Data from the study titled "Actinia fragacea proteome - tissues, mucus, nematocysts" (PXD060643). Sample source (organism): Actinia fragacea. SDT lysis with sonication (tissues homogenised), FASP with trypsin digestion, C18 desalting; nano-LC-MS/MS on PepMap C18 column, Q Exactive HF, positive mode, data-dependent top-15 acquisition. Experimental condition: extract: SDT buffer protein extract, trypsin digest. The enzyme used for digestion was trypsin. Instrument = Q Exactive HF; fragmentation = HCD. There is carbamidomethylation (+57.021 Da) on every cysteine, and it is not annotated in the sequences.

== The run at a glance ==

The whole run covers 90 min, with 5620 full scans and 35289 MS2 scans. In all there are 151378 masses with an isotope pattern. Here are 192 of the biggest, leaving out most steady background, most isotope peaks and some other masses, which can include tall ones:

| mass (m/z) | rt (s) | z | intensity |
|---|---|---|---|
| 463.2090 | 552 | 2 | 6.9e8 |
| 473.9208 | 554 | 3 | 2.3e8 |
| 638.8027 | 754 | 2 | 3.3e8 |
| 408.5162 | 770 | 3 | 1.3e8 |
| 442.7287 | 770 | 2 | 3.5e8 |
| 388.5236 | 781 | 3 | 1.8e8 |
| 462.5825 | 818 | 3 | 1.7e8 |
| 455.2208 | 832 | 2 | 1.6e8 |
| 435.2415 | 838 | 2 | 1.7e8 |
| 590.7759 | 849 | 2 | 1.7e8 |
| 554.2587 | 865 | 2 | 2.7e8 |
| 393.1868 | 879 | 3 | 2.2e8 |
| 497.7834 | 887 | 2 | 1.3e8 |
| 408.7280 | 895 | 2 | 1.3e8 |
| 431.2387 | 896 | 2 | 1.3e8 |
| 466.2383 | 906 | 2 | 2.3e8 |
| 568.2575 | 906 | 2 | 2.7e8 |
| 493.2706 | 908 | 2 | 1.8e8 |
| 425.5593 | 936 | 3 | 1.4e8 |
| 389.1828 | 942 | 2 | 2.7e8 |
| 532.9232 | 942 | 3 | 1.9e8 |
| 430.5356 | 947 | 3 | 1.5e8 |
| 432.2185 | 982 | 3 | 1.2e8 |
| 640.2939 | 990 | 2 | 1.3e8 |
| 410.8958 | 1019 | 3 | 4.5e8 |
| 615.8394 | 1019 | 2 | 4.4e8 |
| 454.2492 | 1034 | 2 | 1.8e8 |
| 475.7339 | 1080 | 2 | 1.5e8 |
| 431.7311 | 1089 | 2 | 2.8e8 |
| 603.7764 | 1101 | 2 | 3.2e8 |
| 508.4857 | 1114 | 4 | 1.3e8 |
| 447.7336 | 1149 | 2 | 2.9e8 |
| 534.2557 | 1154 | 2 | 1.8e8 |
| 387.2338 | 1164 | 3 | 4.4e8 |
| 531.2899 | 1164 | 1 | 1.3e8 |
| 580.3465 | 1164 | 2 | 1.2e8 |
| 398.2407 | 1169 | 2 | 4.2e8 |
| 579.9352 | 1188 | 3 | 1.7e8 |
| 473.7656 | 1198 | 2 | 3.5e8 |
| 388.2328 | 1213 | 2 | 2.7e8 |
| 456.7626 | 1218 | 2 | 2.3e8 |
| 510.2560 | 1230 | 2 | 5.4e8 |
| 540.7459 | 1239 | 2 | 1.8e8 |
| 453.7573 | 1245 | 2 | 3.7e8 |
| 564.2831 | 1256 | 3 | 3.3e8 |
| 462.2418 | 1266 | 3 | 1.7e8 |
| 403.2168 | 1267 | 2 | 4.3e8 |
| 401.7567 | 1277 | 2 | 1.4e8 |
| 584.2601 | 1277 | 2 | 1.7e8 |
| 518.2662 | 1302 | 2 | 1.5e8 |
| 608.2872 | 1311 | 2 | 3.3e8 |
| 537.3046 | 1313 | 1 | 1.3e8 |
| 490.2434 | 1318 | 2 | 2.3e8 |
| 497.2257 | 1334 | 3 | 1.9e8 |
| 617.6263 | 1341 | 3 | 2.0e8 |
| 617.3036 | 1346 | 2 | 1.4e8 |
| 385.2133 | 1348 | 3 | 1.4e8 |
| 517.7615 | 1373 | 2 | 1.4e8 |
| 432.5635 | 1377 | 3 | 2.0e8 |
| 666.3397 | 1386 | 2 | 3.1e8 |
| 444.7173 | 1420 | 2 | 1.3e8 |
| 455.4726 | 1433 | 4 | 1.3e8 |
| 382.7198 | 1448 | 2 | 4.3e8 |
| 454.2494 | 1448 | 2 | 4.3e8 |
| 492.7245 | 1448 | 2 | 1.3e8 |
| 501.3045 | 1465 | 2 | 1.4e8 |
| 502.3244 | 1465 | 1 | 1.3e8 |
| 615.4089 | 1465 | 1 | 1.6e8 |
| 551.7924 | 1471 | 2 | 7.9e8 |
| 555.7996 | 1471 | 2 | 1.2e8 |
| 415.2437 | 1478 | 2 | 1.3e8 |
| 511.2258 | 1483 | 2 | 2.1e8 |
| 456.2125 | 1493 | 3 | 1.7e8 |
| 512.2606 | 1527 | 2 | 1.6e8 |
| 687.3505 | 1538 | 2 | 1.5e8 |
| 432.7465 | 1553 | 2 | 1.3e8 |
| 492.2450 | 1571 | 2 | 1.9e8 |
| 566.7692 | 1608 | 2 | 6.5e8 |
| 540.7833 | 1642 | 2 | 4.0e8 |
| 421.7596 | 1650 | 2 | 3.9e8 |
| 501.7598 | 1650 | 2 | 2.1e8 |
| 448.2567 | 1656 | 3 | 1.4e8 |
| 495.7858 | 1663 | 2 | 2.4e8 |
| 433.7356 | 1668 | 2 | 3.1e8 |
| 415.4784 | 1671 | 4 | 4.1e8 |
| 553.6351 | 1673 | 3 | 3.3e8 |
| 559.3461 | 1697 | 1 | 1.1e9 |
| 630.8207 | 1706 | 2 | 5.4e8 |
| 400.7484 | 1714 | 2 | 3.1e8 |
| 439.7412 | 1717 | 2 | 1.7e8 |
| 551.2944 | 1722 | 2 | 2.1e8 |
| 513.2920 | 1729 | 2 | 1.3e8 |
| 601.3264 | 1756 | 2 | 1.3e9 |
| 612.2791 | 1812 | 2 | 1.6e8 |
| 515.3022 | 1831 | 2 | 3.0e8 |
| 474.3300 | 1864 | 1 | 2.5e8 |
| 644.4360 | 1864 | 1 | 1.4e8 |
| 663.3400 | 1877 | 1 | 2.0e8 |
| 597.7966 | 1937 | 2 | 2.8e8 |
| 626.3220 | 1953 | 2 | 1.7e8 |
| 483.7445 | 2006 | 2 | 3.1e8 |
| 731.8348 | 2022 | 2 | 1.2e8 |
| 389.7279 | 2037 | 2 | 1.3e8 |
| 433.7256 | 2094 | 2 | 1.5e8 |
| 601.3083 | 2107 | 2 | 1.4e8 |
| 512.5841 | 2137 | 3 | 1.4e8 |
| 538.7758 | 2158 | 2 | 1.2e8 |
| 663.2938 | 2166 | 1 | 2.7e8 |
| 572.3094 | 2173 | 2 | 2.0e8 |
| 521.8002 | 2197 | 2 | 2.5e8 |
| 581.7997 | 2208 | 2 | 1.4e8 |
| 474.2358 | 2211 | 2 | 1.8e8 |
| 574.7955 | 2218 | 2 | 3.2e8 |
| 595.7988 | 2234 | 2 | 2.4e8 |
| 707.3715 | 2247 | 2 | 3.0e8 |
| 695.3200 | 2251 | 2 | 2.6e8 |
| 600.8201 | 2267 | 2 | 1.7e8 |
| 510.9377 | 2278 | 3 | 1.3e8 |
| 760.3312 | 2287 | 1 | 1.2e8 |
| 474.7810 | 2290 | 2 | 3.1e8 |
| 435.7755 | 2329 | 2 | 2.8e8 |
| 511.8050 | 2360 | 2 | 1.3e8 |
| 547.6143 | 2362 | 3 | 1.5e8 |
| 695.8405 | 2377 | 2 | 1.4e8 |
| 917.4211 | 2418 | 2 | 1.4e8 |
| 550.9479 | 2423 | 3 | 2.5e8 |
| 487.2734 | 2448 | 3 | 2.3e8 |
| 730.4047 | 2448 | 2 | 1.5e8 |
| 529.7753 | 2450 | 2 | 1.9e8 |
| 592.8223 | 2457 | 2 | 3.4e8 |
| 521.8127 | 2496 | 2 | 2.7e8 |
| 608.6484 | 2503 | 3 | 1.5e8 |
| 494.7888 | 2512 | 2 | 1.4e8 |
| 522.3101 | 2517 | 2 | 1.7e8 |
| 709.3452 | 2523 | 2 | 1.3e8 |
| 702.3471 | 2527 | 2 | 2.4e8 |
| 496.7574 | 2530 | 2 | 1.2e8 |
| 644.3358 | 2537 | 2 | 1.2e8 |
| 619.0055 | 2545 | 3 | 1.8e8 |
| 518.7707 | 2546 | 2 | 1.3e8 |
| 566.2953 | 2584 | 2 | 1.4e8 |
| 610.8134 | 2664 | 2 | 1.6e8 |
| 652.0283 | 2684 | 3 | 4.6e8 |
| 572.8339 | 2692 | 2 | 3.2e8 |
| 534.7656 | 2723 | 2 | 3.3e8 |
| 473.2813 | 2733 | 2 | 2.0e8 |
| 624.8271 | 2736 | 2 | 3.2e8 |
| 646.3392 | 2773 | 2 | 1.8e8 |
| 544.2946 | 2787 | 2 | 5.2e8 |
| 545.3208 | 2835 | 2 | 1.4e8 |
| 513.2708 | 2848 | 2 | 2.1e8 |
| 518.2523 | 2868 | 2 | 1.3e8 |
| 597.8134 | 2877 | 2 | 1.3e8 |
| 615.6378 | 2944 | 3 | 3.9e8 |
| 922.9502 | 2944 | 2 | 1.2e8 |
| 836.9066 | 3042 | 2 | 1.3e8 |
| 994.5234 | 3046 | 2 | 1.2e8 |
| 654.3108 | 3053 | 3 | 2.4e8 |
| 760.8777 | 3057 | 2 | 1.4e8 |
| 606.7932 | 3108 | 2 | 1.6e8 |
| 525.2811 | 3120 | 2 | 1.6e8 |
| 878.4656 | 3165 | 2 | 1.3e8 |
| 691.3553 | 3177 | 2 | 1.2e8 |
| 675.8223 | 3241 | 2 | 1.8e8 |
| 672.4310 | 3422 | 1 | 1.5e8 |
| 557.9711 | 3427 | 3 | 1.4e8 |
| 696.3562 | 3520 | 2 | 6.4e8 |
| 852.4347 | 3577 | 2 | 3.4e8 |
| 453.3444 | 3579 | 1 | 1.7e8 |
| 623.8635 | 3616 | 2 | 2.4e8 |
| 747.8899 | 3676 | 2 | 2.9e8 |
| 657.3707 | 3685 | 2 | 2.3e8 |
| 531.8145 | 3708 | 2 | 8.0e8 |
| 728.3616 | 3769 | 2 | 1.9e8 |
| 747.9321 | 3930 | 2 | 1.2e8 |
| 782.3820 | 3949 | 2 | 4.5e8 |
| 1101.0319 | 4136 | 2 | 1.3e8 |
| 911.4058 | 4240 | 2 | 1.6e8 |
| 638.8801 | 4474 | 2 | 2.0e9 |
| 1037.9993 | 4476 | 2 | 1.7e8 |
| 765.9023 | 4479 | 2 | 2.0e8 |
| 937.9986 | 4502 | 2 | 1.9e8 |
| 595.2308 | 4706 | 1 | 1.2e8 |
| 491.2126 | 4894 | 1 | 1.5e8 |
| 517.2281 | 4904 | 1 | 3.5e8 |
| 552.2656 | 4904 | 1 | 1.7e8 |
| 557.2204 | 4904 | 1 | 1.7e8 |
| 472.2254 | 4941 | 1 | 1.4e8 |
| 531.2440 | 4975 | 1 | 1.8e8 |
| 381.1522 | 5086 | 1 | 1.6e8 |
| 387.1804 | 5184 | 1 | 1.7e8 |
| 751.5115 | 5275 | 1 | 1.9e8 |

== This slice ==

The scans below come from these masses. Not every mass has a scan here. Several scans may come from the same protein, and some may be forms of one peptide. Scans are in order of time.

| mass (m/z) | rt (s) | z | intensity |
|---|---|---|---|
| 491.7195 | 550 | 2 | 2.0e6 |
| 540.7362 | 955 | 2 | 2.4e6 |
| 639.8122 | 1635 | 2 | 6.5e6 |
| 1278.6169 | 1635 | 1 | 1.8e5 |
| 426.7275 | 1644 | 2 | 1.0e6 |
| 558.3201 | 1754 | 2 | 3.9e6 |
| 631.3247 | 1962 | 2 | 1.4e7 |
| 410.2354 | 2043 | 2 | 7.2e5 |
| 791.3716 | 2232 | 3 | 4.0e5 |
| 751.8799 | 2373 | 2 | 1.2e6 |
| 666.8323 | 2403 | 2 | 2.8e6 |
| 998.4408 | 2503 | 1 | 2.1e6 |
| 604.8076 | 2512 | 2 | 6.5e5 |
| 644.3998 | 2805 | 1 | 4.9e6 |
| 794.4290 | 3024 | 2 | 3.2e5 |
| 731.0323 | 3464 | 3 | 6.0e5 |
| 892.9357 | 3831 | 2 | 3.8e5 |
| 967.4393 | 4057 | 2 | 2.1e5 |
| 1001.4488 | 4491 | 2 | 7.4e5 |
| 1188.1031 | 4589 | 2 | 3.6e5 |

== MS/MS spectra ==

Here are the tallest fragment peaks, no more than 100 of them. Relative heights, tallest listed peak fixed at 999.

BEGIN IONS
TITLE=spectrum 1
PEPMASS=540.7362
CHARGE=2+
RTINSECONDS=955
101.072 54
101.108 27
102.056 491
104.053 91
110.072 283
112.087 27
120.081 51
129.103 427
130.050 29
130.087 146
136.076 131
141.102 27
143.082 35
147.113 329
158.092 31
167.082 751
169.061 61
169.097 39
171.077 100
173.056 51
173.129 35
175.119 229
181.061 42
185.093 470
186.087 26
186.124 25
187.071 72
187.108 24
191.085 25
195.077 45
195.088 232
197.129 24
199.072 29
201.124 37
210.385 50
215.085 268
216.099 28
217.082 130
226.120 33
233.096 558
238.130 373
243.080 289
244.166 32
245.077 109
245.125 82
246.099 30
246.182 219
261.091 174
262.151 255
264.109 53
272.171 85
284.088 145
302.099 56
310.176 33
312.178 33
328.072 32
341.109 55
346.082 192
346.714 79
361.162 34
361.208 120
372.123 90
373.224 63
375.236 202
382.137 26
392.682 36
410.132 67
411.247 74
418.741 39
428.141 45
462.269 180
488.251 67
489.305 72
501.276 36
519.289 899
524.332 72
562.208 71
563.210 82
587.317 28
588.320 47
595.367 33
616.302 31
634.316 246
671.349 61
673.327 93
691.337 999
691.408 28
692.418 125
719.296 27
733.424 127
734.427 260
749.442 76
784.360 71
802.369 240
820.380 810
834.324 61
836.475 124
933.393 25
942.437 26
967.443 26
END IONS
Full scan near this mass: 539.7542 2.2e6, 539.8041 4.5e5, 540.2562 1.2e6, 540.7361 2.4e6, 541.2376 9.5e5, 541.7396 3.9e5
Peak identities: 691.337 y7; 519.289 y5; 820.380 y8; 233.096 a2; 102.056 a1; 243.080 b2-H2O; 262.151 y2; 634.316 y6; 802.369 y8-H2O; 175.119 y1; 375.236 y3; 462.269 y4; 261.091 b2; 284.088 EGD-H2O internal; 673.327 y7-H2O; 104.053 immonium M; 372.123 b3-H2O; 245.125 y2-NH3; 187.071 EG internal; 169.061 EG-H2O internal; 302.099 EGD internal; 173.056 GD internal; 201.124 SL internal; 501.276 y5-H2O; 173.129 SL-CO internal; 158.092 y1-NH3; 616.302 y6-H2O; 112.087 immonium R-NH3
Sequence: EMEGDGSLSR (0.99)

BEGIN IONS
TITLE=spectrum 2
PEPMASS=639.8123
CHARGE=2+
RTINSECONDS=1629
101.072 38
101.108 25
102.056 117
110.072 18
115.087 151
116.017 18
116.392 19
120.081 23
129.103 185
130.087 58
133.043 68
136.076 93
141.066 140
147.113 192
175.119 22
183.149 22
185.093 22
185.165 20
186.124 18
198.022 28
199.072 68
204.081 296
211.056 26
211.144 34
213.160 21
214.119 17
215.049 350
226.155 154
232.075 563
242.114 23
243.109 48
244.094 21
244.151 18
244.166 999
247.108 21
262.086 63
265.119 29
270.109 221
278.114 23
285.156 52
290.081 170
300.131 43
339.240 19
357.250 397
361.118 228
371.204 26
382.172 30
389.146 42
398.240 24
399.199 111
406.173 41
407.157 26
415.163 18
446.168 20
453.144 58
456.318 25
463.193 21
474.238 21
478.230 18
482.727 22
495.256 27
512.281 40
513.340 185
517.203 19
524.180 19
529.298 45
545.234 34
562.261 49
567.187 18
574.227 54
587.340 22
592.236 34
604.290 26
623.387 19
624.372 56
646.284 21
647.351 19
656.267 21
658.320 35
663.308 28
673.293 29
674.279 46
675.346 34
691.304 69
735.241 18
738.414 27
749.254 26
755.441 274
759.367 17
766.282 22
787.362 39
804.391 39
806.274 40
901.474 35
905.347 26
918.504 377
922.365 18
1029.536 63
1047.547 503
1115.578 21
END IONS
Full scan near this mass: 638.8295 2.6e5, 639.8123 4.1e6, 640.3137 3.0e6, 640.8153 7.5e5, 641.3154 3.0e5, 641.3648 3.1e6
Peak identities: 244.166 y2; 232.075 b2; 1047.547 y9; 357.250 y3; 918.504 y8; 204.081 a2; 755.441 y7; 361.118 b3; 147.113 y1; 129.103 y1-H2O; 513.340 y5; 290.081 CE internal; 226.155 y2-H2O; 102.056 immonium E; 399.199 NQGV internal; 136.076 immonium Y; 133.043 immonium C(cam); 262.086 CE-CO internal; 1029.536 y9-H2O; 453.144 CEY internal; 130.087 y1-NH3; 624.372 y6-NH3; 285.156 QGV internal; 243.109 NQ internal; 300.131 NQG internal; 389.146 EYN-H2O internal; 406.173 YNQ internal; 806.274 b7-NH3; 101.072 immonium Q; 901.474 y8-NH3; 211.144 LP internal; 738.414 y7-NH3; 604.290 y10^2+; 905.347 b8-NH3; 749.254 b6-NH3; 407.157 EYN internal; 101.108 immonium K; 456.318 y4; 398.240 QGVL internal; 278.114 YN internal; 183.149 LP-CO internal; 766.282 b6; 463.193 YNQG internal; 213.160 VL internal; 185.165 VL-CO internal; 524.180 b4; 339.240 y3-H2O; 922.365 b8; 567.187 CEYN internal
Sequence: ACEYNQGVLPK (0.99)

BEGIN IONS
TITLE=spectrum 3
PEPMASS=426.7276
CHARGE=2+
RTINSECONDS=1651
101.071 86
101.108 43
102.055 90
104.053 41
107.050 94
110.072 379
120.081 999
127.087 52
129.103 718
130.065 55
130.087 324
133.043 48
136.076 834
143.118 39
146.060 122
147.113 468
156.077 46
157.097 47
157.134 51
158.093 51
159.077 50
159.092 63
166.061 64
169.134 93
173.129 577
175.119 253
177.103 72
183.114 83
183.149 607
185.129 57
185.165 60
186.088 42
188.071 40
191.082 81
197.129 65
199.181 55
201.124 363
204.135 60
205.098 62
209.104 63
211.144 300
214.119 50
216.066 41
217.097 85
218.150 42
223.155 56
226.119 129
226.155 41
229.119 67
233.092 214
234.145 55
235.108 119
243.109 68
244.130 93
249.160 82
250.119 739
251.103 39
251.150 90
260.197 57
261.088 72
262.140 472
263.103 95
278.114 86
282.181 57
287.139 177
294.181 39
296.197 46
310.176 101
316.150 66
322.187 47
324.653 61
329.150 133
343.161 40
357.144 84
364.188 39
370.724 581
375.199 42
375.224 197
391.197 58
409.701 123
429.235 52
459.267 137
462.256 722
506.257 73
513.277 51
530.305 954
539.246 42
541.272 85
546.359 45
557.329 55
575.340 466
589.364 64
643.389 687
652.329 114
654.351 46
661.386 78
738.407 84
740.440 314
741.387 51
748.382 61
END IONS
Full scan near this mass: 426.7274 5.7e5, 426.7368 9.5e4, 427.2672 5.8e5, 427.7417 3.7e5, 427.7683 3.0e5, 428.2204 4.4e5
Peak identities: 136.076 immonium Y; 250.119 a2; 462.256 y4; 129.103 y1-H2O; 262.140 y2; 147.113 y1; 575.340 y5; 130.087 y1-NH3; 375.224 y3; 244.130 y2-H2O; 278.114 b2; 738.407 y6; 261.088 b2-NH3; 316.150 SID internal; 391.197 b3; 557.329 y5-H2O; 429.235 LSID internal; 101.108 immonium K; 364.188 YLS internal
Sequence: NYLSIDK (0.95)

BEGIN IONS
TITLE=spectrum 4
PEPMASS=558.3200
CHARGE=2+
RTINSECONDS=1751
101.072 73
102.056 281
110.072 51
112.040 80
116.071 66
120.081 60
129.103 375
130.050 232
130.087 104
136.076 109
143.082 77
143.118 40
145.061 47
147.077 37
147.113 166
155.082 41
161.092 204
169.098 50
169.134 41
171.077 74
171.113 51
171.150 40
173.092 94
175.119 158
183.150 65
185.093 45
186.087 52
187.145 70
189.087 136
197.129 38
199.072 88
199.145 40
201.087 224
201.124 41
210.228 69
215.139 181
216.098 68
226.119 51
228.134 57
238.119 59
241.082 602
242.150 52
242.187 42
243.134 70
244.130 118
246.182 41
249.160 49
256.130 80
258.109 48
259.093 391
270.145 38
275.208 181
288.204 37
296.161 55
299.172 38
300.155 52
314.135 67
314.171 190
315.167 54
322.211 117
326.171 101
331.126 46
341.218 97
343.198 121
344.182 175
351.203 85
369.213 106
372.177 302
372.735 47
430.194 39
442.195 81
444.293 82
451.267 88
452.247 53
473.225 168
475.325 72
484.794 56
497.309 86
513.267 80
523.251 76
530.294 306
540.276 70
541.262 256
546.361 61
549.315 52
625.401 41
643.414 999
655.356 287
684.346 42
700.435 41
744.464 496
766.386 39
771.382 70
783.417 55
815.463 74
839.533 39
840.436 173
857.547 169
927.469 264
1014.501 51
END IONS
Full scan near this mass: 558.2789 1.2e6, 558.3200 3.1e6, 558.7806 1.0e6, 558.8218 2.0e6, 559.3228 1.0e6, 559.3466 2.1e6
Peak identities: 643.414 y6; 241.082 b2-H2O; 744.464 y7; 259.093 b2; 129.103 y1-H2O; 372.177 b3; 102.056 a1; 130.050 b1; 215.139 LT internal; 275.208 y2; 344.182 a3; 857.547 y8; 473.225 b4; 147.113 y1; 322.211 y6^2+; 369.213 PASI internal; 130.087 y1-NH3; 497.309 PASIK internal; 256.130 PAS internal; 475.325 y4; 187.145 LT-CO internal; 243.134 EL internal; 546.361 y5; 238.119 PAS-H2O internal; 484.794 y9-H2O^2+; 549.315 parent-H2O^2+; 169.098 PA internal; 372.735 y7^2+; 242.187 IK internal; 201.124 SI internal; 625.401 y6-H2O; 839.533 y8-H2O; 270.145 TPA internal; 197.129 LT-H2O internal
Sequence: (+42.01)-SELTPASIKK (0.99)

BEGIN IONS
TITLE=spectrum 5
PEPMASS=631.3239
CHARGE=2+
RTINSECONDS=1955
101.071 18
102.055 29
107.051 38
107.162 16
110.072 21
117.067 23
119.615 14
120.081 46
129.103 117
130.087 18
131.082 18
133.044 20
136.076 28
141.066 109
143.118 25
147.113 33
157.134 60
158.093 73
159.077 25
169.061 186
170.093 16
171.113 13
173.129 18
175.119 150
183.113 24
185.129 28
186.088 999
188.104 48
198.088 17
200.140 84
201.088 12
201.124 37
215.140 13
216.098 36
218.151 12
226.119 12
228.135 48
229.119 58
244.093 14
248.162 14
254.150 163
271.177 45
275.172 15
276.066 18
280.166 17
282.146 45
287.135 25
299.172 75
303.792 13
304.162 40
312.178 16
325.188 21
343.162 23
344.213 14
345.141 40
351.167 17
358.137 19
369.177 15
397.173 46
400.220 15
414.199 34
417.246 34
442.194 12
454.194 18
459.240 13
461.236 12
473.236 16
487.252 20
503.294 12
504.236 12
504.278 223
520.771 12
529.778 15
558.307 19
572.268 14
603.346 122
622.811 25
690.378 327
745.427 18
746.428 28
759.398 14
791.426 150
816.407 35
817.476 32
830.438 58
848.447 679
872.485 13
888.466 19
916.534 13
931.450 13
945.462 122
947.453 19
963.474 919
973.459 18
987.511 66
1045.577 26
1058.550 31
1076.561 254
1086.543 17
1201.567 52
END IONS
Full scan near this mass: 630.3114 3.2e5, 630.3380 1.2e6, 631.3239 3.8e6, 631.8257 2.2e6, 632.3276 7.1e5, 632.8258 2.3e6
Peak identities: 186.088 b2; 963.474 y9; 848.447 y8; 690.378 y6; 1076.561 y10; 504.278 y4; 169.061 b2-NH3; 791.426 y7; 175.119 y1; 603.346 y5; 945.462 y9-H2O; 141.066 GT-H2O internal; 200.140 NI-CO internal; 299.172 b3; 158.093 a2; 830.438 y8-H2O; 229.119 ID internal; 228.135 NI internal; 397.173 b4-NH3; 271.177 a3; 282.146 b3-NH3; 304.162 y2; 201.124 SL internal; 414.199 b4; 417.246 y3; 1058.550 y10-H2O; 102.055 immonium E; 159.077 GT internal; 622.811 parent-NH3^2+; 287.135 y2-NH3; 183.113 SL-H2O internal; 343.162 NID internal; 487.252 y4-NH3; 173.129 SL-CO internal; 131.082 GT-CO internal; 454.194 b5-NH3; 473.236 y9-H2O^2+; 529.778 y10-H2O^2+; 400.220 y3-NH3; 572.268 b6
Sequence: ANIDGTSVSLER (0.99)

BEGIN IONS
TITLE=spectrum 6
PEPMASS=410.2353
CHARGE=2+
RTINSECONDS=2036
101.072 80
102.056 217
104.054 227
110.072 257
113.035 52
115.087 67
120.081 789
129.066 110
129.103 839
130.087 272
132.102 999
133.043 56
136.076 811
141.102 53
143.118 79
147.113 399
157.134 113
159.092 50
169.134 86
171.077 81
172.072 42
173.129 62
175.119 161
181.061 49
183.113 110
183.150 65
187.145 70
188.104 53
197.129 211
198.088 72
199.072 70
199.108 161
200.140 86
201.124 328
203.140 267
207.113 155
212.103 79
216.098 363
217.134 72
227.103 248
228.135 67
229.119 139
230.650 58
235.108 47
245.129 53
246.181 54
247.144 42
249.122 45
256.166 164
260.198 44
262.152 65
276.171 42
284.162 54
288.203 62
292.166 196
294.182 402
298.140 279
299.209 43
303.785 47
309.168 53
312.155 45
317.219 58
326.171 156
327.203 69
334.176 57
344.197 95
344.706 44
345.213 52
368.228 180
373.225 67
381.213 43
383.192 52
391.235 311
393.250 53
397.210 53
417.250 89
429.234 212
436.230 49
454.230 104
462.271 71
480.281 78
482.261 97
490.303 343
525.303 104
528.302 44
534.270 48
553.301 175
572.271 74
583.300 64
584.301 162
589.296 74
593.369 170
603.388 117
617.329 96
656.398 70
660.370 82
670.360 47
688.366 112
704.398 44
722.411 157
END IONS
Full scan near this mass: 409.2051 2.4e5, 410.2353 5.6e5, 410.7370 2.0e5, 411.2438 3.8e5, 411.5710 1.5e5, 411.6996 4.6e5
Peak identities: nothing assigned
Sequence: unidentified

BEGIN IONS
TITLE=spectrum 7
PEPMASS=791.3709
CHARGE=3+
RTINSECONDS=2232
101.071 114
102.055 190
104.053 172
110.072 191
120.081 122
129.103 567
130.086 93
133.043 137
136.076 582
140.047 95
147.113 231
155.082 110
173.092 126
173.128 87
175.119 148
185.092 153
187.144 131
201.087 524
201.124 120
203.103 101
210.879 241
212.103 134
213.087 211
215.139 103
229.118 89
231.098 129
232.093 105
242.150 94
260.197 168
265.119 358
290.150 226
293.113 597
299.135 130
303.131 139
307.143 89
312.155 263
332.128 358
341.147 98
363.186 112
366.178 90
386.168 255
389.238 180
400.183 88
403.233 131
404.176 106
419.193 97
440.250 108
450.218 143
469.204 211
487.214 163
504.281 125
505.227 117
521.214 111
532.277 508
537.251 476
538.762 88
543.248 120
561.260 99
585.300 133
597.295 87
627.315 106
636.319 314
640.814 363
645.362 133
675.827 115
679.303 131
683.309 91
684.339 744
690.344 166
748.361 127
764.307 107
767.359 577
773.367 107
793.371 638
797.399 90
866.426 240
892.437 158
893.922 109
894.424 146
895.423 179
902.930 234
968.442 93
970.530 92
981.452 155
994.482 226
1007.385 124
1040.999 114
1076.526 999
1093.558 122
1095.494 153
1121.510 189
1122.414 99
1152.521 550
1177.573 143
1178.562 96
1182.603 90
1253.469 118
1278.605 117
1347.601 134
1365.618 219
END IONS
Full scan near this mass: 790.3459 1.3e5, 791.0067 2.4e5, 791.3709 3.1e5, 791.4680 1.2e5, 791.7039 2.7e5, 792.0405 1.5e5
Peak identities: 293.113 b2; 136.076 immonium Y; 767.359 y7; 129.103 y1-H2O; 1152.521 y11; 537.251 y5; 265.119 a2; 636.319 y6; 386.168 DNVG internal; 866.426 y8; 147.113 y1; 1365.618 y13; 102.055 immonium E; 1121.510 b9; 104.053 immonium M; 892.437 b7; 981.452 y9; 1095.494 y10; 450.218 y4; 173.092 y3-H2O^2+; 101.071 immonium Q; 363.186 y3; 561.260 b9^2+; 130.086 y1-NH3; 683.309 y13^2+
Sequence: YELTKQEDNVGNDVMVSSSEK (0.99)

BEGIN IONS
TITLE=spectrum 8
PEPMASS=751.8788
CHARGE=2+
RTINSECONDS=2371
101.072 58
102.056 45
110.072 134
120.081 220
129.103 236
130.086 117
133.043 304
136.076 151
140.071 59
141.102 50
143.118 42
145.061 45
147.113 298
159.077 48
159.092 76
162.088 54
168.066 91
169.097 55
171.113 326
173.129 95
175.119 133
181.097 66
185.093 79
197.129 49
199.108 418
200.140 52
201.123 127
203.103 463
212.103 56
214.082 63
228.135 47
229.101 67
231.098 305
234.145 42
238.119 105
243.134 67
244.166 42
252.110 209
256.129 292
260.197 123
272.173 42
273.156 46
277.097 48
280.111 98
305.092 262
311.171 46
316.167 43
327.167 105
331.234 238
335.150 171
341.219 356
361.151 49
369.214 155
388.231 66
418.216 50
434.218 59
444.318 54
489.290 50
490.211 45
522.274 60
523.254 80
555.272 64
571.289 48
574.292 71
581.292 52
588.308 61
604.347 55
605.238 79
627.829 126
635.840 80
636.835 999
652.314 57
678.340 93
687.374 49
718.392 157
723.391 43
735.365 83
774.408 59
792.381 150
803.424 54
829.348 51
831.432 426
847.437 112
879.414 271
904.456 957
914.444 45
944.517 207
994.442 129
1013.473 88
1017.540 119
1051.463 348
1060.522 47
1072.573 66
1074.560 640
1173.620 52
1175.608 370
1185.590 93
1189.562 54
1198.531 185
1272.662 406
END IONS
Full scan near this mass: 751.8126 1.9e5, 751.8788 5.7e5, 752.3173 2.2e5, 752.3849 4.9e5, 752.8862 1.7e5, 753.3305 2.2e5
Peak identities: 636.835 y12^2+; 904.456 y8; 1074.560 y10; 203.103 a2; 1272.662 y12; 1175.608 y11; 231.098 b2; 133.043 immonium C(cam); 147.113 y1; 256.129 PTG internal; 331.234 y3; 129.103 y1-H2O; 718.392 y6; 369.214 PTGI internal; 627.829 y12-H2O^2+; 260.197 y2; 1017.540 y9; 130.086 y1-NH3; 847.437 y7; 238.119 PTG-H2O internal; 588.308 y11^2+; 604.347 y5; 444.318 y4; 581.292 b6-H2O; 228.135 GIG internal; 102.056 immonium E
Sequence: TEPTGIGENCIALK (0.99)

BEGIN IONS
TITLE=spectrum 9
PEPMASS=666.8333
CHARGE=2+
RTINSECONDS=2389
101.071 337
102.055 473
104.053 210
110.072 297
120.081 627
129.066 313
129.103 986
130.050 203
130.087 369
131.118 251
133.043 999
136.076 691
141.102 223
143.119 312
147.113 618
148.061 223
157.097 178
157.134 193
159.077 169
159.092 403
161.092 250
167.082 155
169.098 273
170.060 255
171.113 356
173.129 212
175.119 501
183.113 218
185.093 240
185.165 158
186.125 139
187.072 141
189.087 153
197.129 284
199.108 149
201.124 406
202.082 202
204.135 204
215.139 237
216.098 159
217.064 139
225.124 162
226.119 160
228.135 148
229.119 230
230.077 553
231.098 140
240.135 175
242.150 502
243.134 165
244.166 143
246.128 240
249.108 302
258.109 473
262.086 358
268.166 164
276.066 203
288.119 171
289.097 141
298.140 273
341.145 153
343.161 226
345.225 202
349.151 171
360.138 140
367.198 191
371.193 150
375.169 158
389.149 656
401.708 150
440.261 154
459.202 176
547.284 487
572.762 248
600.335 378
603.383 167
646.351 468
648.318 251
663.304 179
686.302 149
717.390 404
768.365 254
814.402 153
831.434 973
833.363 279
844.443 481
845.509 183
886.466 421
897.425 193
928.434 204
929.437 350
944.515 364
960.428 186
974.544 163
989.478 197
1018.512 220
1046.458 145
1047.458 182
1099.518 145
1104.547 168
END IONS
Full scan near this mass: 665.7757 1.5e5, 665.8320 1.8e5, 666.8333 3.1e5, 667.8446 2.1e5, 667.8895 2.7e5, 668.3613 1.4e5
Peak identities: 133.043 immonium C(cam); 831.434 y8; 389.149 b3; 175.119 y1; 547.284 y5; 646.351 y6; 201.124 a2; 717.390 y7; 944.515 y9; 768.365 b7-H2O; 229.119 b2; 345.225 y3; 1104.547 y10; 814.402 y8-NH3
Sequence: LDCINAVSDVAR (0.99)

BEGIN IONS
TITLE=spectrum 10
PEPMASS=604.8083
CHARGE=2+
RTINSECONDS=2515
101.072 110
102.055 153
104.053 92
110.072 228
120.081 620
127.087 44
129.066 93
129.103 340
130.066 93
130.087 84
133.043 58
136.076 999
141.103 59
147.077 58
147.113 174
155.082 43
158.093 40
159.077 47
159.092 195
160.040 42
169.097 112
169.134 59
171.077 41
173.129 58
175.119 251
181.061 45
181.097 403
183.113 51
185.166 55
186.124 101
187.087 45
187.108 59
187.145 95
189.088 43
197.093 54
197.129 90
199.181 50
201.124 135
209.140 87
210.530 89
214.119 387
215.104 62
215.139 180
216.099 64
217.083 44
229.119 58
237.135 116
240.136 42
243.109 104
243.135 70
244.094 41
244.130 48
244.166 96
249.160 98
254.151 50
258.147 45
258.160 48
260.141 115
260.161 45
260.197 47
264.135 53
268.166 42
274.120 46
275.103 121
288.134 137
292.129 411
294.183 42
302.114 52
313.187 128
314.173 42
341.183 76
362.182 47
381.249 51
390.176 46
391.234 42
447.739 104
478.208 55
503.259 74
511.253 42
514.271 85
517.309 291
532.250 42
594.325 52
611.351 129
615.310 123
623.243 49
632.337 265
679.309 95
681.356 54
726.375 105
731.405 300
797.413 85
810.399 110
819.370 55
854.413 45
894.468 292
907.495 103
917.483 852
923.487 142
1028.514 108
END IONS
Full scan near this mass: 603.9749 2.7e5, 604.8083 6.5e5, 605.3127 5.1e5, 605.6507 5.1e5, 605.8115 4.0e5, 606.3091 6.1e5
Peak identities: 136.076 immonium Y; 917.483 y8; 292.129 b2; 731.405 y7; 517.309 y5; 632.337 y6; 175.119 y1; 159.092 immonium W; 615.310 y6-NH3; 275.103 b2-NH3; 101.072 immonium Q; 1028.514 y9-NH3; 514.271 y9-H2O^2+; 478.208 b3; 264.135 a2; 244.130 GSV internal; 274.120 b2-H2O; 158.093 y1-NH3
Sequence: YQWVDGSVVR (0.98)

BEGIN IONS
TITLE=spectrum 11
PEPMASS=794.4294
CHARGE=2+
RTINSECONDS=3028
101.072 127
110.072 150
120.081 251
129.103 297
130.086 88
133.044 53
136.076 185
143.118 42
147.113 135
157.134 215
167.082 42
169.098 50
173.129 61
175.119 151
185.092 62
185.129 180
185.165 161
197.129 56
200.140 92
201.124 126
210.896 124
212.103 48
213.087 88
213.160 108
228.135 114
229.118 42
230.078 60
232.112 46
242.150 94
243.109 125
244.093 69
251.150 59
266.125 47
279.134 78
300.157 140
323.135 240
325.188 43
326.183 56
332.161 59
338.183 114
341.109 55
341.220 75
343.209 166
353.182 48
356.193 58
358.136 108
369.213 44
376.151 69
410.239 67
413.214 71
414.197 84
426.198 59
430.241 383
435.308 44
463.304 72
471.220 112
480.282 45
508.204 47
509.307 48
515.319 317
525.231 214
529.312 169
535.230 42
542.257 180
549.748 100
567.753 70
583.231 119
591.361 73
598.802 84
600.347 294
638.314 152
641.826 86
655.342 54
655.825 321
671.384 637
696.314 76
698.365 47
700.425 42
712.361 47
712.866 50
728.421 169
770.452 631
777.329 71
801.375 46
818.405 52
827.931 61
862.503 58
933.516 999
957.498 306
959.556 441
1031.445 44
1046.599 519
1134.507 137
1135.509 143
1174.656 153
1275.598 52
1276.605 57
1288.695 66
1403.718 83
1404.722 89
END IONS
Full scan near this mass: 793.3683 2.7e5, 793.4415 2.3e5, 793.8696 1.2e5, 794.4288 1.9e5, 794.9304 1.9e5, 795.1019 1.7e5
Peak identities: 933.516 y9; 671.384 y7; 770.452 y8; 1046.599 y10; 430.241 y4; 600.347 y6; 157.134 a2; 525.231 b5-NH3; 136.076 immonium Y; 542.257 b5; 185.129 b2; 529.312 y5; 343.209 y3; 1174.656 y11; 638.314 b6-NH3; 175.119 y1; 300.157 b3; 101.072 immonium Q; 201.124 LD-CO internal; 243.109 NQ internal; 471.220 LDNQ internal; 358.136 DNQ internal; 242.150 QL internal; 1404.722 y13 iso1; 414.197 b4; 1403.718 y13; 341.220 VAAV internal; 413.214 y4-NH3; 1288.695 y12; 185.092 SP internal; 230.078 DN internal; 356.193 NQL internal; 326.183 y3-NH3; 655.342 b6; 818.405 b7; 169.098 PA internal; 801.375 b7-NH3; 167.082 SP-H2O internal; 229.118 LD internal
Sequence: ALDNQLYVAAVSPAR (0.99)

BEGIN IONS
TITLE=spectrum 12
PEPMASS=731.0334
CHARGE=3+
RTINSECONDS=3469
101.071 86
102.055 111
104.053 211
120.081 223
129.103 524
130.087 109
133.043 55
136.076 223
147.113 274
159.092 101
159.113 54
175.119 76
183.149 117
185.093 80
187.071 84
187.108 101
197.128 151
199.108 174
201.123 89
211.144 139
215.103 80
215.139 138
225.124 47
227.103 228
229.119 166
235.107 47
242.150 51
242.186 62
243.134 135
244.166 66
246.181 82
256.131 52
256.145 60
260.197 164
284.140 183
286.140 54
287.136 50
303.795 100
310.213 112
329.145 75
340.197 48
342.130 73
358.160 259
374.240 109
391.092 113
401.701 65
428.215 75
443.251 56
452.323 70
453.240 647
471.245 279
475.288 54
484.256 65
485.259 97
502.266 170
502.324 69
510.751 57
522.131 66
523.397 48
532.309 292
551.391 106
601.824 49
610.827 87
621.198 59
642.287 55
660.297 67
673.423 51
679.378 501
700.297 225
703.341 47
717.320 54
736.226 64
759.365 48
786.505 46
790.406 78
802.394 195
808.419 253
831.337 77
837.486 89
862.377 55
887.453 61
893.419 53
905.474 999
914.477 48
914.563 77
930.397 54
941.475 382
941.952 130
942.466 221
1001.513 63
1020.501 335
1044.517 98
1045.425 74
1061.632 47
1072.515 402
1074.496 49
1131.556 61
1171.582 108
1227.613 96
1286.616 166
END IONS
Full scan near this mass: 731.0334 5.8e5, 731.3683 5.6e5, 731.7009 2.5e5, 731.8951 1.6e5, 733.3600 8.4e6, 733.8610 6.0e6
Peak identities: 905.474 y9; 453.240 y9^2+; 129.103 y1-H2O; 679.378 y7; 1072.515 b9; 941.475 b8; 1020.501 y10; 532.309 y6; 471.245 b8^2+; 147.113 y1; 808.419 y8; 227.103 PE internal; 700.297 PIVCDD internal; 120.081 immonium F; 104.053 immonium M; 199.108 PE-CO internal; 1286.616 b11; 211.144 LP internal; 183.149 LP-CO internal; 391.092 CDD internal; 310.213 PIV internal; 102.055 immonium E; 374.240 y4; 130.087 y1-NH3; 1171.582 b10; 551.391 b5; 187.108 VD-CO internal; 1044.517 a9; 246.181 y2; 215.103 VD internal; 790.406 y8-H2O; 342.130 DPE internal; 452.323 b4; 522.131 CDDM internal; 242.186 b2; 510.751 y10^2+; 133.043 immonium C(cam); 159.113 y3^2+; 475.288 y5; 287.136 GTGA internal; 523.397 a5
Sequence: KLPIVCDDMVDPEFGTGAVK (0.99)

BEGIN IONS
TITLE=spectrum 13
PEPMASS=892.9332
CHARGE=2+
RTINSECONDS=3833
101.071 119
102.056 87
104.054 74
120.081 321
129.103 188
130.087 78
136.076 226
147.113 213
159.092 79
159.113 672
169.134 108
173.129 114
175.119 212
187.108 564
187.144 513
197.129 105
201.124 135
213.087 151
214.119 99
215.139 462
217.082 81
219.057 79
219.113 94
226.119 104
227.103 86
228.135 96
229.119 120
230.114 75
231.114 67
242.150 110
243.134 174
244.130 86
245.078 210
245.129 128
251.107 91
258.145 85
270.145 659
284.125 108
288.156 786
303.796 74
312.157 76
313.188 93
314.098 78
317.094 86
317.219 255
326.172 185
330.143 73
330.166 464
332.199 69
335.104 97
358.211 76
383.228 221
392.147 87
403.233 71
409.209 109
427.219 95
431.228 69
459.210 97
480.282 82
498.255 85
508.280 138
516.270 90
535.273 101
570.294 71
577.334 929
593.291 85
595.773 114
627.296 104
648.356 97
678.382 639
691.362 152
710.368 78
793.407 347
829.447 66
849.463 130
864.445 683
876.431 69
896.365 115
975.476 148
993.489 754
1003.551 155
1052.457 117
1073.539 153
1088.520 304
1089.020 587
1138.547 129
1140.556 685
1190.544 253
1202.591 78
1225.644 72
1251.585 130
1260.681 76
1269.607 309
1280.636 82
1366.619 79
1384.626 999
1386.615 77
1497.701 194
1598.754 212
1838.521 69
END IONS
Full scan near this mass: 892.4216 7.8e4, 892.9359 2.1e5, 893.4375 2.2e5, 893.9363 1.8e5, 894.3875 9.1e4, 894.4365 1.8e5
Peak identities: 1384.626 y12; 577.334 y5; 288.156 b3; 993.489 y9; 1140.556 y10; 864.445 y8; 159.113 a2; 270.145 b3-H2O; 678.382 y6; 187.108 b2; 187.144 TL-CO internal; 330.166 TLD internal; 215.139 TL internal; 793.407 y7; 120.081 immonium F; 1269.607 y11; 317.219 y3; 136.076 immonium Y; 383.228 b4-H2O; 147.113 y1; 1598.754 y14; 245.078 DE internal; 1497.701 y13; 129.103 y1-H2O; 975.476 y9-H2O; 201.124 VT internal; 1251.585 y11-H2O; 229.119 LD internal; 173.129 VT-CO internal; 197.129 TL-H2O internal; 627.296 b6-H2O; 459.210 TLDE internal; 516.270 b5; 392.147 DEF internal; 102.056 immonium E; 498.255 b5-H2O; 480.282 y4; 217.082 DT internal; 1366.619 y12-H2O; 130.087 y1-NH3; 312.157 TLD-H2O internal; 431.228 PYGL internal
Sequence: SVTLDEFEADTPYGLK (0.99)

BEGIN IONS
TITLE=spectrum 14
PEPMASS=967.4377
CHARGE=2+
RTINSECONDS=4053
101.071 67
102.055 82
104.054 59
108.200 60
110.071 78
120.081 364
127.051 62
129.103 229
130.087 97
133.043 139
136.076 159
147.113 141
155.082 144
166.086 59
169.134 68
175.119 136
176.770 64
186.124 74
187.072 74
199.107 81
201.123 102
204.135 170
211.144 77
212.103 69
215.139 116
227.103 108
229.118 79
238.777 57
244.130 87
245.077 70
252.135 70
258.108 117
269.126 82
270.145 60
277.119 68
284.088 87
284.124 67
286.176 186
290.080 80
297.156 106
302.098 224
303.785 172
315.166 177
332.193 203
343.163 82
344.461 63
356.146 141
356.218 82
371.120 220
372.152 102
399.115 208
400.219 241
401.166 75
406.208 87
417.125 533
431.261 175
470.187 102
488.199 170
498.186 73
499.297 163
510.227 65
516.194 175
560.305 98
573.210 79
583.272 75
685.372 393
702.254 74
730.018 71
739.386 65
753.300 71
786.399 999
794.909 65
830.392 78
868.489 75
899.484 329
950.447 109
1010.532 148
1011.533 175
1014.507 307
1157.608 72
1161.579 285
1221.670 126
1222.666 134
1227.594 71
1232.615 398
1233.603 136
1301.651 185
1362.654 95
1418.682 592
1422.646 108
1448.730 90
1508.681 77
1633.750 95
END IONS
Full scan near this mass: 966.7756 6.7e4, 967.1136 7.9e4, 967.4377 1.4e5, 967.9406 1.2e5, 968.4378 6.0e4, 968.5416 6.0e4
Peak identities: 786.399 y7; 1418.682 y13; 417.125 b4; 1232.615 y11; 120.081 immonium F; 899.484 y8; 1014.507 y9; 1161.579 y10; 129.103 y1-H2O; 302.098 b3; 399.115 b4-H2O; 332.193 y3; 315.166 y3-NH3; 431.261 y4; 516.194 b5; 488.199 a5; 204.135 y2; 147.113 y1; 356.146 PEE internal; 258.108 GEA internal; 227.103 PE internal; 201.123 DL-CO internal; 560.305 y5; 130.087 y1-NH3; 284.088 b3-H2O; 102.055 immonium E; 199.107 PE-CO internal; 229.118 DL internal; 573.210 b6; 211.144 LP internal; 583.272 PEEVQ internal; 401.166 GEDV internal; 702.254 b7; 186.124 y2-H2O; 187.072 GE internal; 498.186 b5-H2O; 245.077 ED internal; 101.071 immonium Q
Sequence: N(+0.98)GEDVGEAFDLPEEVQGK (0.98)

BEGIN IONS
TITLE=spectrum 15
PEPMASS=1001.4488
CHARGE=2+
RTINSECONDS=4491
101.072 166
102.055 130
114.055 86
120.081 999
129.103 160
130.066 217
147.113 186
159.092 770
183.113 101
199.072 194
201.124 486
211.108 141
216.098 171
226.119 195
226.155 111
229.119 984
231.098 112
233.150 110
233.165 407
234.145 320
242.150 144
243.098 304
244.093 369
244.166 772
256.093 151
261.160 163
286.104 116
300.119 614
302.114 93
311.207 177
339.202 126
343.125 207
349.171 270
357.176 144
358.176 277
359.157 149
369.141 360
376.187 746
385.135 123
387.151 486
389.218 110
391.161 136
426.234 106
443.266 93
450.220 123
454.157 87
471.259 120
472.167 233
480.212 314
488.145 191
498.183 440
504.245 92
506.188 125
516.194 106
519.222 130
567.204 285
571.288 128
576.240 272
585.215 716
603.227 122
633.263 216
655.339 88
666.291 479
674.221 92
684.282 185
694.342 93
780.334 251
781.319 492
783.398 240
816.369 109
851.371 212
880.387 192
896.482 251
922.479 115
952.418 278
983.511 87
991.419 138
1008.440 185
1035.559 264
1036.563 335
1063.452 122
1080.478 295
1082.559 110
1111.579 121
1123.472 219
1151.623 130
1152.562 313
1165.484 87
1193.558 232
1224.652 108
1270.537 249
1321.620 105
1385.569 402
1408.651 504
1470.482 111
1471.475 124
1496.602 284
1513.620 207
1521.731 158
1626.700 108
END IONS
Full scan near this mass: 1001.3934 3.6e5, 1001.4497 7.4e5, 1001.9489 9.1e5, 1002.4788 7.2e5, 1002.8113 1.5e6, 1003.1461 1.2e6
Peak identities: 120.081 immonium F; 229.119 b2; 159.092 immonium W; 376.187 b3; 781.319 y6; 201.124 a2; 666.291 y5; 1385.569 y11; 234.145 y2; 480.212 y4; 1496.602 y12-NH3; 358.176 b3-H2O; 349.171 y3; 1270.537 y10; 1123.472 y9; 1513.620 y12; 880.387 y7; 147.113 y1; 1008.440 y8; 684.282 y11-H2O^2+; 101.072 immonium Q; 129.103 y1-H2O; 357.176 IQD internal; 211.108 b2-H2O; 991.419 y8-NH3; 391.161 QDF internal; 102.055 a1; 506.188 QDFD internal; 471.259 b4-H2O; 389.218 FIQ internal; 1626.700 y13; 504.245 FIQD internal
Sequence: EVFIQDFDQVDWMDSK (0.99)

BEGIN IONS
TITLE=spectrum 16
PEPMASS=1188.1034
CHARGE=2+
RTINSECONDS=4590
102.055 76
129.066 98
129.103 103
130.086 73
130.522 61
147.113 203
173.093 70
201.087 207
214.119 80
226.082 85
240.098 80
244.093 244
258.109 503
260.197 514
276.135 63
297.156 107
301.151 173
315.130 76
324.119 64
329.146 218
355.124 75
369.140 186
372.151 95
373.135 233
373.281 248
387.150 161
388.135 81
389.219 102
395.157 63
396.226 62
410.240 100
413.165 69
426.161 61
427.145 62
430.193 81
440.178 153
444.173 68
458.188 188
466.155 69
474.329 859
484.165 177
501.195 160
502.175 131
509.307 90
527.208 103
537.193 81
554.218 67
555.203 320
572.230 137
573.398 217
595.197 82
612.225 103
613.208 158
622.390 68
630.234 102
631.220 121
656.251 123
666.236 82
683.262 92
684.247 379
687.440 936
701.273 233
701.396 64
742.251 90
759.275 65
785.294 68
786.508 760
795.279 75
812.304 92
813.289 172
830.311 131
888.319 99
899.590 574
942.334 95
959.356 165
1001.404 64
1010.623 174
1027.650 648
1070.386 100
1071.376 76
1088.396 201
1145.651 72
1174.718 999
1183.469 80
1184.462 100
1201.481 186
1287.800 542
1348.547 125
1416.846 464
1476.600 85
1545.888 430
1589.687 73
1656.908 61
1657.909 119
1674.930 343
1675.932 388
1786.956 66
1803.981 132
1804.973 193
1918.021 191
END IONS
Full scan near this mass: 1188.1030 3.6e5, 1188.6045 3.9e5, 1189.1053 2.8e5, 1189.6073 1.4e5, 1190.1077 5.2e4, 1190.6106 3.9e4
Peak identities: nothing assigned
Sequence: not identified

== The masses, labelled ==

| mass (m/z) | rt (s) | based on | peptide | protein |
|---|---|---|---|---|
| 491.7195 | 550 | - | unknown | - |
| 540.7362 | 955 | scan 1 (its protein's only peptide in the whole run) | EMEGDGSLSR | Proteoglycan 4-like (A0A6P8IF71) (rests on one peptide) |
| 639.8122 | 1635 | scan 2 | ACEYNQGVLPK | Complement component 1 Q subcomponent-binding protein, mitochondrial-like (A0A6P8H4V5) |
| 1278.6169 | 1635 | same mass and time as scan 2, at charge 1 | ACEYNQGVLPK | Complement component 1 Q subcomponent-binding protein, mitochondrial-like (A0A6P8H4V5) |
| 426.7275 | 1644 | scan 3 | NYLSIDK | Endothelin-converting enzyme 1-like (A0A6P8HDV5) |
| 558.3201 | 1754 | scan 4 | (+42.01)-SELTPASIKK | Heterogeneous nuclear ribonucleoprotein U-like protein 1 (A0A6P8IS67) |
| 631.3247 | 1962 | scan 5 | ANIDGTSVSLER | Complement component 1 Q subcomponent-binding protein, mitochondrial-like (A0A6P8H4V5) |
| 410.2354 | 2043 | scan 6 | unknown | - |
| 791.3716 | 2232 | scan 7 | YELTKQEDNVGNDVMVSSSEK | Endothelin-converting enzyme 1-like (A0A6P8HDV5) |
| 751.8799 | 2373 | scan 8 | TEPTGIGENCIALK | Mucin-5AC-like (A0A6P8H780) |
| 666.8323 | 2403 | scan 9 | LDCINAVSDVAR | Endothelin-converting enzyme 1-like (A0A6P8HDV5) |
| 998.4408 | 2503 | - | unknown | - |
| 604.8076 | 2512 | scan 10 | YQWVDGSVVR | Mucin-5AC-like (A0A6P8H780) |
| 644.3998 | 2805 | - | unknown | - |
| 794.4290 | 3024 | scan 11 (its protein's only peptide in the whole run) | ALDNQLYVAAVSPAR | omega-amidase (A0A6P8ISN6) (rests on one peptide) |
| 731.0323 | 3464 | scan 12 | KLPIVCDDMVDPEFGTGAVK | Valine--tRNA ligase (A0A6P8IFF6) |
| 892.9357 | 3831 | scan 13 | SVTLDEFEADTPYGLK | Glutaminyl-peptide cyclotransferase (A0A6P8I0R3) |
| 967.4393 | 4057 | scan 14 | N(+0.98)GEDVGEAFDLPEEVQGK | Heterogeneous nuclear ribonucleoprotein U-like protein 1 (A0A6P8IS67) |
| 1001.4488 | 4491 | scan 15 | EVFIQDFDQVDWMDSK | Endothelin-converting enzyme 1-like (A0A6P8HDV5) |
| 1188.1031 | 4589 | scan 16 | unknown | - |

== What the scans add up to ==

- Scans 2 and 5: 2 peptides of Complement component 1 Q subcomponent-binding protein, mitochondrial-like (LOC116287896, A0A6P8H4V5, Actinia tenebrosa). These scans cover residues 100-111 and 174-184 of its 274 residues.
- Scans 3, 7, 9 and 15: 4 peptides of Endothelin-converting enzyme 1-like (LOC116288204, A0A6P8HDV5, Actinia tenebrosa). These scans cover residues 6-26, 77-88, 453-468 and 513-519 of its 750 residues.
- Scans 4 and 14: 2 peptides of Heterogeneous nuclear ribonucleoprotein U-like protein 1 (LOC116303734, A0A6P8IS67, Actinia tenebrosa). These scans cover residues 2-11 and 347-364 of its 842 residues.
- Scans 8 and 10: 2 peptides of Mucin-5AC-like (LOC116289460, A0A6P8H780, Actinia tenebrosa). These scans cover residues 859-868 and 875-888 of its 1165 residues.